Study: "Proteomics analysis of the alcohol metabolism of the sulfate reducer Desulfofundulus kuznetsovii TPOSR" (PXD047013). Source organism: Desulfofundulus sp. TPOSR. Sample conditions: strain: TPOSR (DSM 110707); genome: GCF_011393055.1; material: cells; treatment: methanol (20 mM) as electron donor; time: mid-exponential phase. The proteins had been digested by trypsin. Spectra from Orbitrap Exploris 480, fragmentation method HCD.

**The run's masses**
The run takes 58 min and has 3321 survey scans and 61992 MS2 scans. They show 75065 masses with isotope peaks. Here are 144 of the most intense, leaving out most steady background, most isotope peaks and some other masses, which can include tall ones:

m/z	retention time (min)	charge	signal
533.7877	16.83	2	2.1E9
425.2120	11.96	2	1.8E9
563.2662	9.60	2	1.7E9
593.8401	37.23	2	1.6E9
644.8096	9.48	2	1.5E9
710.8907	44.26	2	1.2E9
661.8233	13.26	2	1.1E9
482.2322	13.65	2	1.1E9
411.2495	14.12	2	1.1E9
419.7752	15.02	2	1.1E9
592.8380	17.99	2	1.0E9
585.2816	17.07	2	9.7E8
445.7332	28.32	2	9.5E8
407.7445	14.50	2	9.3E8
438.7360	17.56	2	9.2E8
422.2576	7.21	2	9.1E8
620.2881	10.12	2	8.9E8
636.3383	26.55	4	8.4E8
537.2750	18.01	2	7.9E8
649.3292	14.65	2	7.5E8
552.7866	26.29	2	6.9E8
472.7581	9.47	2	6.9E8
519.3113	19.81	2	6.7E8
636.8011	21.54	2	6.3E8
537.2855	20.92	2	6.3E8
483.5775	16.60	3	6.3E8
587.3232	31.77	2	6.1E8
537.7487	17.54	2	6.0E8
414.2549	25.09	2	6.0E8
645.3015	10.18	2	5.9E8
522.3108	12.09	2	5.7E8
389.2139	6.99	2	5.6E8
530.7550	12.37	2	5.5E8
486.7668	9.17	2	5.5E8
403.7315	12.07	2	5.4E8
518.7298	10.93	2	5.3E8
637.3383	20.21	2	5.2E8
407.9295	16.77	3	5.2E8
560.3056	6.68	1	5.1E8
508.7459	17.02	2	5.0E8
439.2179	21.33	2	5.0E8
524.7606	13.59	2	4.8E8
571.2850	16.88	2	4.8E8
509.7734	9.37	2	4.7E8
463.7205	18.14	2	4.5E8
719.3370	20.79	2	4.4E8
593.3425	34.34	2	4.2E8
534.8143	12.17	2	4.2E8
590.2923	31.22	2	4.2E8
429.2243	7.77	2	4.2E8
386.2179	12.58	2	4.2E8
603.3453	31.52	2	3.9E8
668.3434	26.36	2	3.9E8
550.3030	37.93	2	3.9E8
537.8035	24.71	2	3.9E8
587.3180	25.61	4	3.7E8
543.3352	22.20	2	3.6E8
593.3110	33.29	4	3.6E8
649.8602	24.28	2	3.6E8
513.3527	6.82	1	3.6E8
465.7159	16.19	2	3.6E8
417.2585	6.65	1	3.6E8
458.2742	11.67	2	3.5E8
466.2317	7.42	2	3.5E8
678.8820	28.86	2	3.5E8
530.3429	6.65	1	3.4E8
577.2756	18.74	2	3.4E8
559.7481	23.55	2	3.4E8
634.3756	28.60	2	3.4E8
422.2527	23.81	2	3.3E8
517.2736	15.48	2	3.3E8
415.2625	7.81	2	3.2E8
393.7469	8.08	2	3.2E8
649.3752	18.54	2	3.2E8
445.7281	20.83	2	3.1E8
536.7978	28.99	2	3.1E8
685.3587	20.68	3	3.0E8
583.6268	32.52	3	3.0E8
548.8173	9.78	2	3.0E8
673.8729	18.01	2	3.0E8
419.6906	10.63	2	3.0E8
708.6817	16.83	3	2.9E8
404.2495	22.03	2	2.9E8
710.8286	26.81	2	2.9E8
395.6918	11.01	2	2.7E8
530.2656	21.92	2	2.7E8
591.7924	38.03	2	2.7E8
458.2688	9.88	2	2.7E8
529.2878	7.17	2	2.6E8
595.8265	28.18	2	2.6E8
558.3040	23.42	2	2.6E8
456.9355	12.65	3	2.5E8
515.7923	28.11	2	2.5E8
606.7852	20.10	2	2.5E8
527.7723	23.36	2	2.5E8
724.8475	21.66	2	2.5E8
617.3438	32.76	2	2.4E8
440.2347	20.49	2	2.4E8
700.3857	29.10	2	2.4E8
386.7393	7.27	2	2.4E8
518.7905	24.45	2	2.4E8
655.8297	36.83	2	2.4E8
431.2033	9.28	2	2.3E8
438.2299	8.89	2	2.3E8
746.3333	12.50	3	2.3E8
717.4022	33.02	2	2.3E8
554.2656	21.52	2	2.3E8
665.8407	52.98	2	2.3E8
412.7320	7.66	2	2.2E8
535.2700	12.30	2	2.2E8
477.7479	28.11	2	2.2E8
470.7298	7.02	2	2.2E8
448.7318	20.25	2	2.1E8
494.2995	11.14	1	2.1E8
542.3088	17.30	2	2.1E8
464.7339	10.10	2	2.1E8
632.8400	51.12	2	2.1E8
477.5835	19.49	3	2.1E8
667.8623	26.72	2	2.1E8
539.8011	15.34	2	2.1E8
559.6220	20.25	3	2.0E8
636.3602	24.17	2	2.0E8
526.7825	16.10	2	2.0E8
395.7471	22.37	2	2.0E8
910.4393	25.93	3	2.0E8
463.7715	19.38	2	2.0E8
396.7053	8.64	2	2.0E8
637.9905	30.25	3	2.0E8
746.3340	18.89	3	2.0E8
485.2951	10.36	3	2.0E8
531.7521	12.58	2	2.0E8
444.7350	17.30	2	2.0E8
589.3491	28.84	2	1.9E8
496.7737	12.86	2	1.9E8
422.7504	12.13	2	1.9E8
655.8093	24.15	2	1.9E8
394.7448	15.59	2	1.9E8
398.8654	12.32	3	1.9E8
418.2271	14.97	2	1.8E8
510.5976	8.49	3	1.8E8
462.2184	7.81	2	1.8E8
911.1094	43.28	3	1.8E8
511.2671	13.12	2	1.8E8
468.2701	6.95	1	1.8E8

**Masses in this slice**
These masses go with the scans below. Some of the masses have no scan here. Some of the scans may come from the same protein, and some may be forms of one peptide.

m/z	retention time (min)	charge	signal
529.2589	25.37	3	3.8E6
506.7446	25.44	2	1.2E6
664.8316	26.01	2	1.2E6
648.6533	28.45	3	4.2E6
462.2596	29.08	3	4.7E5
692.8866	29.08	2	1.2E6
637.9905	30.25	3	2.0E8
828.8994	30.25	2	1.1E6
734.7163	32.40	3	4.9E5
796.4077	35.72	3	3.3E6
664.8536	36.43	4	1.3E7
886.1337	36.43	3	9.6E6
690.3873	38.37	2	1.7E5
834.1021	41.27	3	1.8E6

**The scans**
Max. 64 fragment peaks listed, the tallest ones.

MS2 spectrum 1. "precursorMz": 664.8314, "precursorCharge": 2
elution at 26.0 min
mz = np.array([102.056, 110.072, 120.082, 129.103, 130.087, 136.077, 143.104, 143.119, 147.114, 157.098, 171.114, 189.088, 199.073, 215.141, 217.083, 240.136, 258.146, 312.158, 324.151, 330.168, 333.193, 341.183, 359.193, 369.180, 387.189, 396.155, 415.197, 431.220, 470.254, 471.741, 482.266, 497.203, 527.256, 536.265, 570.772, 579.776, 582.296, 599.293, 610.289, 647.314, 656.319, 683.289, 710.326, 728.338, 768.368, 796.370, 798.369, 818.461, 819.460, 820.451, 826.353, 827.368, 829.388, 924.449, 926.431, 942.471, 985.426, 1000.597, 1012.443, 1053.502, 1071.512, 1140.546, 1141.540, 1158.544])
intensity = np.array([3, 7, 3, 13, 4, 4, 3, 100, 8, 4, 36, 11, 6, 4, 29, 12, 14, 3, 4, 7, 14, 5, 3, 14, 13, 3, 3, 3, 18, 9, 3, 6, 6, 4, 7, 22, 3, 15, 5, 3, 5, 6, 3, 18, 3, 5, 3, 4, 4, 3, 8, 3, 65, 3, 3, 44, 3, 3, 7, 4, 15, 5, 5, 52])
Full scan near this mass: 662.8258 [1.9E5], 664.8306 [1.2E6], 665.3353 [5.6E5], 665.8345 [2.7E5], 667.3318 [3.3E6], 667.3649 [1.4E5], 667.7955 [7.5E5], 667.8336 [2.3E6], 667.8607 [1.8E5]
Leading candidate: GISELTEEHWK (confidence 99%)
Fragment assignments: 143.119 is a2 | 829.388 is y6 | 1158.544 is y9 | 942.471 is y7 | 171.114 is b2 | 217.083 is internal-SE | 579.776 is y9^2+ | 728.338 is y5 | 470.254 is y3 | 599.293 is y4 | 1071.512 is y8 | 333.193 is y2 | 369.180 is b4-H2O | 258.146 is b3 | 129.103 is y1-H2O | 387.189 is b4 | 240.136 is b3-H2O | 189.088 is internal-SE-CO | 471.741 is y7^2+ | 147.114 is y1 | 570.772 is y9-H2O^2+ | 330.168 is internal-ISE | 110.072 is imm. H | 199.073 is internal-SE-H2O | 527.256 is y8-H2O^2+ | 497.203 is internal-TEEH | 1141.540 is y9-H2O isotope | 656.319 is precursor-NH3^2+ | 1140.546 is y9-H2O | 130.087 is y1-NH3 | 536.265 is y8^2+ | 1053.502 is y8-H2O | 215.141 is internal-LT | 102.056 is imm. E | 482.266 is b5-H2O | 359.193 is a4 | 396.155 is internal-EEH | 312.158 is internal-ISE-H2O | 415.197 is y6^2+ | 710.326 is y5-H2O

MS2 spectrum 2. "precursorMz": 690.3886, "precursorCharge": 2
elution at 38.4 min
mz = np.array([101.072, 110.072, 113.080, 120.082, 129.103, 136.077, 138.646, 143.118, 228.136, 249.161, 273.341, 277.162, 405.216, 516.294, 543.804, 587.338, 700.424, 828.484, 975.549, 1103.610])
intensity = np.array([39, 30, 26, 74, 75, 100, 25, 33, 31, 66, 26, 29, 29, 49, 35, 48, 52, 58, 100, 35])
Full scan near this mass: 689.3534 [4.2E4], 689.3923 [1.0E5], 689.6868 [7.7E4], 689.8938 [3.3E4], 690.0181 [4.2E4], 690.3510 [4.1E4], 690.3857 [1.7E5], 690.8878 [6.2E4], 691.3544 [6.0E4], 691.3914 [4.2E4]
Leading candidate: YLQFQIAPMIR (confidence 90%)
Fragment assignments: 975.549 is y8 | 136.077 is imm. Y | 120.082 is imm. F | 249.161 is a2 | 828.484 is y7 | 700.424 is y6 | 516.294 is y4 | 587.338 is y5 | 101.072 is imm. Q | 1103.610 is y9 | 405.216 is b3

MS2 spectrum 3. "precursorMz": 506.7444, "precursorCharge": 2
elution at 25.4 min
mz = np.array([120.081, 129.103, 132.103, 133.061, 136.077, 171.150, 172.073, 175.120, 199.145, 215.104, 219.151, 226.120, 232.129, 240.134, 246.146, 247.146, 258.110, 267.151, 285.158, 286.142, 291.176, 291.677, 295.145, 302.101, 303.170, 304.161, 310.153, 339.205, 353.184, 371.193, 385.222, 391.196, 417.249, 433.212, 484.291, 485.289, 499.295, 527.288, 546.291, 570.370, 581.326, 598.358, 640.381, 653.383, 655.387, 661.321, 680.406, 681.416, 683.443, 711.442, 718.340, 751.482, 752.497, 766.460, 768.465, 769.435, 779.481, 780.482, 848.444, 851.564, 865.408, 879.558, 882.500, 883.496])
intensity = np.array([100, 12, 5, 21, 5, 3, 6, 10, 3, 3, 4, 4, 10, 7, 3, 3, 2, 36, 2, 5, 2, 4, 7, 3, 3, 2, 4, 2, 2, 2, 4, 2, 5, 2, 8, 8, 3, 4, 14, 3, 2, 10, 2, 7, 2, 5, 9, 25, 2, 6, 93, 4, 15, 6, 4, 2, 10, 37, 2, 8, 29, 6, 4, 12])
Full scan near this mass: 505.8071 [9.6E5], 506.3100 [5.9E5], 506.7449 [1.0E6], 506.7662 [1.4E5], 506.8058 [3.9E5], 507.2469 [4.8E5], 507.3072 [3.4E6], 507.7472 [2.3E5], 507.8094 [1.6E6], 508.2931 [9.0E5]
Leading candidate: FFGDEIER (confidence 99%)
Fragment assignments: 120.081 is imm. F | 718.340 is y6 | 267.151 is a2 | 865.408 is y7 | 546.291 is y4 | 175.120 is y1 | 295.145 is b2 | 661.321 is y5 | 417.249 is y3 | 302.101 is internal-GDE | 304.161 is y2 | 433.212 is y7^2+

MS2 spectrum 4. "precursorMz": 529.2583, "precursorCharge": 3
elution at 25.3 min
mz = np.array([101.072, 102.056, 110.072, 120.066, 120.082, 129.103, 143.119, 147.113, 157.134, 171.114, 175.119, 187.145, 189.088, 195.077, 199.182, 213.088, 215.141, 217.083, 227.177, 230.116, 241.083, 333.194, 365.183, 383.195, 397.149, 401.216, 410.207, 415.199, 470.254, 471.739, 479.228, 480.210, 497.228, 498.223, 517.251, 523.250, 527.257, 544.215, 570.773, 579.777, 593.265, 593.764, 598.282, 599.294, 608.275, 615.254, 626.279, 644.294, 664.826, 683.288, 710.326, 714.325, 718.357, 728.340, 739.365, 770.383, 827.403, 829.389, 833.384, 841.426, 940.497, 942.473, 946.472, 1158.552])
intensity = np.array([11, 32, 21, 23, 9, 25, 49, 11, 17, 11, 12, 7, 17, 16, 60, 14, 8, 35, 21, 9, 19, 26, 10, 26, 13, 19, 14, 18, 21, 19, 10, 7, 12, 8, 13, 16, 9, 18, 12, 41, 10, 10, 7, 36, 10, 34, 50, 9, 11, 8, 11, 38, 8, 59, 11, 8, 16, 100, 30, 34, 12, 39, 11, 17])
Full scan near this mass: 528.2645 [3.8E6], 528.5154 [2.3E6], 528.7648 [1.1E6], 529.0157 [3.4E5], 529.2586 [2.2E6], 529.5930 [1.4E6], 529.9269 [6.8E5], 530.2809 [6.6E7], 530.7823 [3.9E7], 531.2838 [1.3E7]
Compared with scan 1, the neutral mass is about 257.10 Da heavier. The peaks in common include that scan's y4, y5, y6, y6^2+, y7, y7^2+, y9 and y9^2+. Shifted by that mass, divided by the ion's charge: scan 1's b4 to 644.294 (b6 here), y8^2+ to 664.826 (y11^2+ here).
Leading candidate: QEGISELTEEHWK (confidence 99%)
Fragment assignments: 829.389 is y6 | 728.340 is y5 | 626.279 is b6-H2O | 143.119 is internal-GI-CO | 579.777 is y9^2+ | 942.473 is y7 | 599.294 is y4 | 217.083 is internal-SE | 102.056 is imm. E | 333.194 is y2 | 129.103 is y1-H2O | 110.072 is imm. H | 470.254 is y3 | 241.083 is b2-NH3 | 471.739 is y7^2+ | 415.199 is y6^2+ | 1158.552 is y9 | 189.088 is internal-SE-CO | 523.250 is precursor-H2O^3+ | 410.207 is b4-H2O | 570.773 is y9-H2O^2+ | 664.826 is y11^2+ | 147.113 is y1 | 171.114 is internal-GI | 101.072 is a1 | 739.365 is b7-H2O | 710.326 is y5-H2O | 527.257 is y8-H2O^2+ | 230.116 is a2 | 644.294 is b6 | 498.223 is b5-NH3 | 215.141 is internal-LT | 187.145 is internal-LT-CO

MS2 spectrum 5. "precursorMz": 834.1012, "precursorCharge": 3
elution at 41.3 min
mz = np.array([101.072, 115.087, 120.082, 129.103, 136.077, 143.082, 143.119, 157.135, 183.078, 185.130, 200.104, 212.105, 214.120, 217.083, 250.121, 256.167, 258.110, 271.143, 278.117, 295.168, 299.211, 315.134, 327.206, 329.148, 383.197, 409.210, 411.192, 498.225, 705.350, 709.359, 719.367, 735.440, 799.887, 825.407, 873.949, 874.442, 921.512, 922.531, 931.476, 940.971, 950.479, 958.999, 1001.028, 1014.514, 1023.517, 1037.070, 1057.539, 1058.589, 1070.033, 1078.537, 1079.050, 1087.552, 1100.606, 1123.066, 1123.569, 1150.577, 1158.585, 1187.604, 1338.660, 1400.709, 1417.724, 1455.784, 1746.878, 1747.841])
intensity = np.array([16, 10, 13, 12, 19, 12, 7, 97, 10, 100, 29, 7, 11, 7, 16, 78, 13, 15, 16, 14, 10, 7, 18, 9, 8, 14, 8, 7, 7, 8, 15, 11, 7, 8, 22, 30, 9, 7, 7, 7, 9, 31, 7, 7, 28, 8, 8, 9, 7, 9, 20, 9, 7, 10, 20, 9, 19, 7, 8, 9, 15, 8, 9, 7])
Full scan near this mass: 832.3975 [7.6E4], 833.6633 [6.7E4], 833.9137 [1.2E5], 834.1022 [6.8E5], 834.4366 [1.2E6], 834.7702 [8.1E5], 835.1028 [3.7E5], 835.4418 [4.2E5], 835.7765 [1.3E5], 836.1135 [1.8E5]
Leading candidate: ALAAQEGISELTEEHWKVVNYL (confidence 99%)
Fragment assignments: 185.130 is b2 | 157.135 is a2 | 256.167 is b3 | 958.999 is y16^2+ | 200.104 is internal-AQ | 1023.517 is y17^2+ | 873.949 is y14^2+ | 1079.050 is y18-NH3^2+ | 1123.569 is y19^2+ isotope | 1158.585 is y20^2+ | 136.077 is imm. Y | 327.206 is b4 | 278.117 is internal-NY | 250.121 is internal-NY-CO | 101.072 is imm. Q | 271.143 is internal-AAQ | 1417.724 is y11 | 409.210 is y3 | 295.168 is y2 | 258.110 is internal-QE | 143.082 is internal-AA | 735.440 is y6 | 214.120 is internal-VN | 115.087 is internal-AA-CO | 1123.066 is y19^2+ | 299.211 is a4 | 1400.709 is y11-NH3 | 329.148 is internal-AQE | 1078.537 is y18-H2O^2+ | 1087.552 is y18^2+ | 1746.878 is y14 | 950.479 is y16-NH3^2+ | 1058.589 is y8 | 921.512 is y7 | 709.359 is y11^2+ | 1187.604 is y9 | 1747.841 is b16-H2O | 315.134 is internal-QEG | 217.083 is internal-SE | 1014.514 is y17-H2O^2+

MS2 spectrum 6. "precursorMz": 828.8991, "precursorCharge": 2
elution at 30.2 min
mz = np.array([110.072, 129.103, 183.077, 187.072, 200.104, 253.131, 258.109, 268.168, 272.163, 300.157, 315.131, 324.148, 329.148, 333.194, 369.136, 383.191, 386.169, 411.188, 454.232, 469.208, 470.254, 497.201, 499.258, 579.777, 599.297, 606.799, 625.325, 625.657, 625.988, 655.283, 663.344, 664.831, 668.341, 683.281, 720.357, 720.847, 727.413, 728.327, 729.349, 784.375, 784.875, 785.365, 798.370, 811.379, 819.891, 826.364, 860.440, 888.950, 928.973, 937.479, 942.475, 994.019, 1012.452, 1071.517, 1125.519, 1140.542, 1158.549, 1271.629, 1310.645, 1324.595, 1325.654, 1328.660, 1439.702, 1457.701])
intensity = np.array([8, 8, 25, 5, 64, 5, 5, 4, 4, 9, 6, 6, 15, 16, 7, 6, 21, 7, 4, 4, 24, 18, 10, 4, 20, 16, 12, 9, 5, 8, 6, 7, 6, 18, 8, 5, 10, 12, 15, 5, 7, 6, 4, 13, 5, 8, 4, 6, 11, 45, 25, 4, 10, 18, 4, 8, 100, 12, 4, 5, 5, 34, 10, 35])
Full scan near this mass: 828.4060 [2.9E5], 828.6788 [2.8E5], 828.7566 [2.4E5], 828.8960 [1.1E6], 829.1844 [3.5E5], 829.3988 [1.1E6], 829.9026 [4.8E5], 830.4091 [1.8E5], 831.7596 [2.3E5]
Relative to scan 4, the neutral mass is about 71.03 Da heavier. Shared peaks include that scan's y2, y3, y4, y7, y9, y9^2+ and y11^2+.
Leading candidate: AQEGISELTEEHWK (confidence 99%)
Fragment assignments: 1158.549 is y9 | 200.104 is b2 | 1457.701 is y12 | 1328.660 is y11 | 942.475 is y7 | 183.077 is b2-NH3 | 470.254 is y3 | 386.169 is b4 | 599.297 is y4 | 497.201 is internal-TEEH | 1071.517 is y8 | 333.194 is y2 | 729.349 is y12^2+ | 329.148 is b3 | 1271.629 is y10 | 499.258 is b5 | 300.157 is internal-EGI | 129.103 is y1-H2O | 110.072 is imm. H | 1140.542 is y9-H2O | 784.875 is y13-NH3^2+ | 664.831 is y11^2+ | 324.148 is internal-HW | 315.131 is internal-QEG | 784.375 is y13-H2O^2+ | 819.891 is precursor-H2O^2+ | 258.109 is internal-QE | 187.072 is internal-EG | 579.777 is y9^2+ | 1310.645 is y11-H2O

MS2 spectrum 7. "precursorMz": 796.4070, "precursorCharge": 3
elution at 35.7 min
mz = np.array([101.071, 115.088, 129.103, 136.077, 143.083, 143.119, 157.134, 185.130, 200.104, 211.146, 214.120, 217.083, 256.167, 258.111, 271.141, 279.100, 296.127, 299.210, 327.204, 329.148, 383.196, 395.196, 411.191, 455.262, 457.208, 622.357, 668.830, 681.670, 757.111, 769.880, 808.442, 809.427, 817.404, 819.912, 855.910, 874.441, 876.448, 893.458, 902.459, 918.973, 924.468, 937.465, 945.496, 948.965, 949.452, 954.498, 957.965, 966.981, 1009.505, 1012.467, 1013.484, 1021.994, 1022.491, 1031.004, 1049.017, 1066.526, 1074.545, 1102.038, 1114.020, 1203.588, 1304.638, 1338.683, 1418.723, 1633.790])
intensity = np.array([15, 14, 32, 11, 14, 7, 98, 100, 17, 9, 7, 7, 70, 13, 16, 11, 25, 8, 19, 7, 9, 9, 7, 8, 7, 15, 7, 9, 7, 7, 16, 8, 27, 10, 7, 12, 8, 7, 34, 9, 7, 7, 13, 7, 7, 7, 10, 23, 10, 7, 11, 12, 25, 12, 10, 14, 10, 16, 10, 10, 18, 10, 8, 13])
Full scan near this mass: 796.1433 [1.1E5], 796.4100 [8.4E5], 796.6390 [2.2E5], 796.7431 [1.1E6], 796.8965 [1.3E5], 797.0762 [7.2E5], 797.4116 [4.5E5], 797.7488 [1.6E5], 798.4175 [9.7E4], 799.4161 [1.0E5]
Compared with scan 5, the neutral mass is about 113.08 Da lighter. Shared peaks include scan 5's b2, b3 and b4. Shifted by that mass: that scan's y3 to 296.127 (y2 here), y6 to 622.357 (y5 here), y7 to 808.442 (y6 here), y8 to 945.496 (y7 here), y9 to 1074.545 (y8 here).
Leading candidate: ALAAQEGISELTEEHWKVVNY (confidence 99%)
Fragment assignments: 185.130 is b2 | 157.134 is a2 | 256.167 is b3 | 902.459 is y15^2+ | 817.404 is y13^2+ | 1022.491 is y17-NH3^2+ | 296.127 is y2 | 966.981 is y16^2+ | 327.204 is b4 | 1304.638 is y10 | 200.104 is internal-AQ | 1102.038 is y19^2+ | 808.442 is y6 | 271.141 is internal-AAQ | 622.357 is y5 | 101.071 is imm. Q | 143.083 is internal-AA | 1066.526 is y18^2+ | 115.088 is internal-AA-CO | 945.496 is y7 | 258.111 is internal-QE | 1633.790 is y13 | 1021.994 is y17-H2O^2+ | 1031.004 is y17^2+ | 279.100 is y2-NH3 | 136.077 is imm. Y | 957.965 is y16-H2O^2+ | 1203.588 is y9 | 1074.545 is y8 | 395.196 is y3 | 299.210 is a4 | 455.262 is b5 | 217.083 is internal-SE | 214.120 is internal-VN | 893.458 is y15-H2O^2+ | 329.148 is internal-AQE

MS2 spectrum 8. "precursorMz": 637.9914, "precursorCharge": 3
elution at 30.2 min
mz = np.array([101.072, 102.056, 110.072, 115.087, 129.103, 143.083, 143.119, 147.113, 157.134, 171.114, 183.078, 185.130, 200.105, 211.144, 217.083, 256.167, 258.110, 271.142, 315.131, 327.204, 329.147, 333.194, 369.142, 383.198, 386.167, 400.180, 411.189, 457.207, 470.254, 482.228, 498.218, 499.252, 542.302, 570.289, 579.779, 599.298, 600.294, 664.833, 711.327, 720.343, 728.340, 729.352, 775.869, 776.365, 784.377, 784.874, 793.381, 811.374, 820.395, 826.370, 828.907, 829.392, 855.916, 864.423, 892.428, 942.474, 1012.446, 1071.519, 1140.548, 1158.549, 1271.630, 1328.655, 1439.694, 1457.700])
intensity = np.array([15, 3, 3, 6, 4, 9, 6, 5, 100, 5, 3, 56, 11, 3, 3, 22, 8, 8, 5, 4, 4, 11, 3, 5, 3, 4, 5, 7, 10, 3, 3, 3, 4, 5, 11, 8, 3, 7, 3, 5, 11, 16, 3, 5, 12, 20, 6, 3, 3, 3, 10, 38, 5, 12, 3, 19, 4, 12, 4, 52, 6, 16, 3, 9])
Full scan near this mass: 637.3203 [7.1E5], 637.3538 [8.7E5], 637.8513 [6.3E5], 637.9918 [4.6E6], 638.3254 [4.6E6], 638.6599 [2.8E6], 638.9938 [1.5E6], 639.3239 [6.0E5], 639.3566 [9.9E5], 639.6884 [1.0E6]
Compared with scan 6, this peptide measures about 255.17 Da heavier. The two peak together, so the shorter may have broken off the longer in the ion source. Shared peaks include that scan's y8, y9, y9^2+, y10, y11, y11^2+, y12 and y12^2+.
Leading candidate: ALAAQEGISELTEEHWK (confidence 99%)
Fragment assignments: 157.134 is a2 | 185.130 is b2 | 1158.549 is y9 | 829.392 is y6 | 256.167 is b3 | 784.874 is y13-NH3^2+ | 942.474 is y7 | 729.352 is y12^2+ | 1328.655 is y11 | 101.072 is imm. Q | 1071.519 is y8 | 864.423 is y15^2+ | 784.377 is y13-H2O^2+ | 333.194 is y2 | 728.340 is y5 | 579.779 is y9^2+ | 200.105 is internal-AQ | 470.254 is y3 | 828.907 is y14^2+ | 1457.700 is y12 | 143.083 is internal-AA | 271.142 is internal-AAQ | 599.298 is y4 | 258.110 is internal-QE | 664.833 is y11^2+ | 115.087 is internal-AA-CO | 143.119 is internal-GI-CO | 793.381 is y13^2+ | 1271.630 is y10 | 315.131 is internal-QEG | 855.916 is y15-NH3^2+ | 171.114 is internal-GI | 147.113 is y1 | 720.343 is y12-H2O^2+ | 329.147 is internal-AQE | 129.103 is y1-H2O | 1140.548 is y9-H2O | 327.204 is b4 | 811.374 is y6-H2O | 217.083 is internal-SE | 386.167 is internal-AQEG | 1439.694 is y12-H2O | 110.072 is imm. H | 102.056 is imm. E | 820.395 is y14-NH3^2+

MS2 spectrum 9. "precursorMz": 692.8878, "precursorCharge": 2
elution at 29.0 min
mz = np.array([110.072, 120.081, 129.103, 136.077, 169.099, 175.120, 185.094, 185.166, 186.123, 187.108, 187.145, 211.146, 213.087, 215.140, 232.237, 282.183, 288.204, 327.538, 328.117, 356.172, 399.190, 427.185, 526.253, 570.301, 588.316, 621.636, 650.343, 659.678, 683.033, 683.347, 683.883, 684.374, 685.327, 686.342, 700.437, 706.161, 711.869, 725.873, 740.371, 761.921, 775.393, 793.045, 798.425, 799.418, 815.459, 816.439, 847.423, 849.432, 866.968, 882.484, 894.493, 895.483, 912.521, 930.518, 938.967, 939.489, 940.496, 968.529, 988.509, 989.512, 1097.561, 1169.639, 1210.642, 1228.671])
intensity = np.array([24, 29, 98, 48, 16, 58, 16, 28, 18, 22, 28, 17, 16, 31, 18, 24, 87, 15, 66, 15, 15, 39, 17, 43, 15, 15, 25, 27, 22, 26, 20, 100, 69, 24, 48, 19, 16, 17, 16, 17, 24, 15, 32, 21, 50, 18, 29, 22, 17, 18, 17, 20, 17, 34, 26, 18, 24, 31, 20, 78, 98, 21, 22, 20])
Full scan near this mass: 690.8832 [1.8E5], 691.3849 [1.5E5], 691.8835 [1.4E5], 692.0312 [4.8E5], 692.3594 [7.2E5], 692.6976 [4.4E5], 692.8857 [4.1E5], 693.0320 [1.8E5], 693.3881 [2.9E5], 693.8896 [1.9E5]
Leading candidate: RGQIDDLVAEIR (confidence 99%)
Fragment assignments: 684.374 is precursor-NH3^2+ | 1097.561 is b10 | 288.204 is y2 | 685.327 is b6 | 175.120 is y1 | 815.459 is y7 | 700.437 is y6 | 570.301 is b5 | 798.425 is b7 | 968.529 is b9 | 1210.642 is b11 | 1228.671 is y11 | 683.883 is precursor-H2O^2+

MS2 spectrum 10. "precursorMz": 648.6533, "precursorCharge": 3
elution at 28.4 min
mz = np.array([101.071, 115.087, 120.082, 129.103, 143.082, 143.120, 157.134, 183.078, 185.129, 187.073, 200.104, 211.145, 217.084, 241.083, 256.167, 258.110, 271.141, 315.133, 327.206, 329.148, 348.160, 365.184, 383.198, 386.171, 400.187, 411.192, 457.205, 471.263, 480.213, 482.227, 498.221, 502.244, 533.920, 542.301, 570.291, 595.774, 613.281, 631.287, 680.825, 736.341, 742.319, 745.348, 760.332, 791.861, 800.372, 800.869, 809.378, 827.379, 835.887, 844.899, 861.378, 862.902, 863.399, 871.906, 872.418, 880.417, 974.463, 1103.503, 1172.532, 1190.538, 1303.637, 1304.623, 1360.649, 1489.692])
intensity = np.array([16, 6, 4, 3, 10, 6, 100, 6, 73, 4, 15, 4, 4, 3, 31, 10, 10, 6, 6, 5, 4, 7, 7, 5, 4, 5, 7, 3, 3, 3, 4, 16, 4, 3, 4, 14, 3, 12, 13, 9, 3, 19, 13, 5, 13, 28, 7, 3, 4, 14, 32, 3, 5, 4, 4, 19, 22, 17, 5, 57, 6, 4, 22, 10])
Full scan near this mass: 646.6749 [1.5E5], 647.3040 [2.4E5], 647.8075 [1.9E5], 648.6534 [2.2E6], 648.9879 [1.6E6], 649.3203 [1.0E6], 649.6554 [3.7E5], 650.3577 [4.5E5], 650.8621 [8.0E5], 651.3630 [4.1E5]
Relative to scan 8, the neutral mass is about 31.99 Da heavier. Shared peaks include that scan's b2, b3 and b4. Moved by the same mass: that scan's y2 to 365.184, y3 to 502.244, y4 to 631.287, y5 to 760.332, y6 to 861.378.
Leading candidate: ALAAQEGISELTEEHW[Dioxidation]K (confidence 90%)
Fragment assignments: 157.134 is a2 | 185.129 is b2 | 1190.538 is y9 | 861.378 is y6 | 256.167 is b3 | 800.869 is y13-NH3^2+ | 1360.649 is y11 | 974.463 is y7 | 745.348 is y12^2+ | 880.417 is y15^2+ | 1103.503 is y8 | 101.071 is imm. Q | 502.244 is y3 | 200.104 is internal-AQ | 844.899 is y14^2+ | 595.774 is y9^2+ | 760.332 is y5 | 680.825 is y11^2+ | 800.372 is y13-H2O^2+ | 631.287 is y4 | 1489.692 is y12 | 271.141 is internal-AAQ | 258.110 is internal-QE | 143.082 is internal-AA | 736.341 is y12-H2O^2+ | 365.184 is y2 | 809.378 is y13^2+ | 115.087 is internal-AA-CO | 315.133 is internal-QEG | 327.206 is b4 | 329.148 is internal-AQE | 1172.532 is y9-H2O | 386.171 is internal-AQEG | 217.084 is internal-SE | 400.187 is internal-AAQE | 871.906 is y15-NH3^2+ | 187.073 is internal-EG | 835.887 is y14-H2O^2+ | 348.160 is y2-NH3 | 129.103 is y1-H2O | 742.319 is y5-H2O | 613.281 is y4-H2O

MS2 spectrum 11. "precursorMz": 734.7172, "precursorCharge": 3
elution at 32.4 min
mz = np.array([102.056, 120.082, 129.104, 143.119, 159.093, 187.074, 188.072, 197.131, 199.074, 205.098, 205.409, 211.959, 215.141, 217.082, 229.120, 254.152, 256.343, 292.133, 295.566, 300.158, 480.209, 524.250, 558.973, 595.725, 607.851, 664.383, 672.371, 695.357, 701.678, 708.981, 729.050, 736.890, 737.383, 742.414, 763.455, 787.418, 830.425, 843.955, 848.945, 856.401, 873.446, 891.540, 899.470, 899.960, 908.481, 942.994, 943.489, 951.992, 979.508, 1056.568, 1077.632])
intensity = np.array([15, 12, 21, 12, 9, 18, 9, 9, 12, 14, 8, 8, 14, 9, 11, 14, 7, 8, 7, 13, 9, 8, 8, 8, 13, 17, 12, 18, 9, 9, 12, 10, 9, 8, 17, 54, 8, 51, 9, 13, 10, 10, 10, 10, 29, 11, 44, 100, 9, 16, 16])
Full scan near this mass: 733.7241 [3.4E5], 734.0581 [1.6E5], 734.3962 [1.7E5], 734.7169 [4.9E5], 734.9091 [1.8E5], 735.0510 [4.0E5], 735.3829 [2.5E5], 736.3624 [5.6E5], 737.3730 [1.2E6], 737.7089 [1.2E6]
Leading candidate: EGISELTEEHWKVVNYLR (confidence 99%)
Fragment assignments: 951.992 is y15^2+ | 787.418 is y12^2+ | 843.955 is y13^2+ | 943.489 is y15-NH3^2+ | 908.481 is y14^2+ | 187.074 is b2 | 763.455 is y6 | 664.383 is y5 | 1077.632 is y8 | 102.056 is a1 | 215.141 is internal-LT | 607.851 is y9^2+ | 300.158 is b3 | 729.050 is precursor-NH3^3+ | 199.074 is internal-SE-H2O | 672.371 is y10^2+ | 942.994 is y15-H2O^2+ | 891.540 is y7 | 736.890 is y11^2+ | 899.960 is y14-NH3^2+ | 899.470 is y14-H2O^2+ | 159.093 is imm. W | 197.131 is internal-LT-H2O | 217.082 is internal-SE

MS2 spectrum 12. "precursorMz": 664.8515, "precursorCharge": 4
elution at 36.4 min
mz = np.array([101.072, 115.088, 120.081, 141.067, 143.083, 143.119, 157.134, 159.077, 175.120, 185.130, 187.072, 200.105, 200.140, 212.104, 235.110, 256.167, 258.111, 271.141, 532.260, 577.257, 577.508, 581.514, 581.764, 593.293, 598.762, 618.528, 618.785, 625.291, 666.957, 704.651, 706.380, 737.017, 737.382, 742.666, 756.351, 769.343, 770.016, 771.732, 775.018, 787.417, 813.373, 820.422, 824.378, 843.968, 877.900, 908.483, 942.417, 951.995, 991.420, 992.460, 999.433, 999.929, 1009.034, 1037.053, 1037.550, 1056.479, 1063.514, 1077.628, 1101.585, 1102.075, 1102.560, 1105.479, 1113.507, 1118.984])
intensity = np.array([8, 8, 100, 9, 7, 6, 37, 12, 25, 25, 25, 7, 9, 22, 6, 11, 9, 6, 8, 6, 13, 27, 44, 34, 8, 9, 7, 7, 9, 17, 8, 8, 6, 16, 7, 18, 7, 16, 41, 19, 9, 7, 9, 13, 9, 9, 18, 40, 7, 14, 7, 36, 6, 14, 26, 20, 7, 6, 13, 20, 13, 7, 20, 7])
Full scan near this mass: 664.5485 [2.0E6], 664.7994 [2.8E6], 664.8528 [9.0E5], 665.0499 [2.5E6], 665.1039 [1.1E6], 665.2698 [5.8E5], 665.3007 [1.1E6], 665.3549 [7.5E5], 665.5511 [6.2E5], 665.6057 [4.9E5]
Against scan 5, the neutral mass is about 156.10 Da heavier. The peaks in common include scan 5's b2 and b3. Shifted by that mass, divided by the ion's charge: that scan's y7 to 1077.628 (y8 here), y11^2+ to 787.417 (y12^2+ here), y14^2+ to 951.995 (y15^2+ here), y16^2+ to 1037.053 (y17^2+ here), y17^2+ to 1101.585 (y18^2+ here).
Leading candidate: ALAAQEGISELTEEHWKVVNYLR (confidence 90%)
Fragment assignments: 951.995 is y15^2+ | 157.134 is a2 | 1037.550 is b19-H2O^2+ | 185.130 is b2 | 175.120 is y1 | 787.417 is y12^2+ | 1037.053 is y17^2+ | 843.968 is y13^2+ | 1101.585 is y18^2+ | 256.167 is b3 | 908.483 is y14^2+ | 101.072 is imm. Q | 1077.628 is y8 | 271.141 is internal-AAQ | 737.382 is b8-NH3

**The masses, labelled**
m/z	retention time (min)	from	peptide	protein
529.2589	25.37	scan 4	QEGISELTEEHWK	tRNA 2-thiouridine synthesizing protein E (A0A1M6DA88)
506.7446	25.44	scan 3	FFGDEIER	uvrB
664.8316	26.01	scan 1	GISELTEEHWK	tRNA 2-thiouridine synthesizing protein E (A0A1M6DA88)
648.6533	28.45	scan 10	ALAAQEGISELTEEHW[Dioxidation]K	tRNA 2-thiouridine synthesizing protein E (A0A1M6DA88)
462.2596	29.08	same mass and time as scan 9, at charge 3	RGQIDDLVAEIR	uvrB
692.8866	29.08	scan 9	RGQIDDLVAEIR	uvrB
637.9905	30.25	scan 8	ALAAQEGISELTEEHWK	tRNA 2-thiouridine synthesizing protein E (A0A1M6DA88)
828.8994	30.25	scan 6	AQEGISELTEEHWK	tRNA 2-thiouridine synthesizing protein E (A0A1M6DA88)
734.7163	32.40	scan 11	EGISELTEEHWKVVNYLR	tRNA 2-thiouridine synthesizing protein E (A0A1M6DA88)
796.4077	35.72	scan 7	ALAAQEGISELTEEHWKVVNY	tRNA 2-thiouridine synthesizing protein E (A0A1M6DA88)
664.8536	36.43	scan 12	ALAAQEGISELTEEHWKVVNYLR	tRNA 2-thiouridine synthesizing protein E (A0A1M6DA88)
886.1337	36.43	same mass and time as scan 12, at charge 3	ALAAQEGISELTEEHWKVVNYLR	tRNA 2-thiouridine synthesizing protein E (A0A1M6DA88)
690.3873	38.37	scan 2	YLQFQIAPMIR	tRNA 2-thiouridine synthesizing protein E (A0A1M6DA88)
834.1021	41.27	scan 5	ALAAQEGISELTEEHWKVVNYL	tRNA 2-thiouridine synthesizing protein E (A0A1M6DA88)

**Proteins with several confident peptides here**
- Scans 1, 2, 4, 5, 6, 7, 8, 10, 11 and 12: 9 peptides of tRNA 2-thiouridine synthesizing protein E (SAMN02745219_00880, A0A1M6DA88, Desulfofundulus thermosubterraneus). These scans cover residues 32-54 and 57-67 of its 105 residues.
- Scans 3 and 9: 2 peptides of UvrABC system protein B (uvrB, A0A1M6C369, Desulfofundulus thermosubterraneus). These scans cover residues 219-226 and 431-442 of its 680 residues.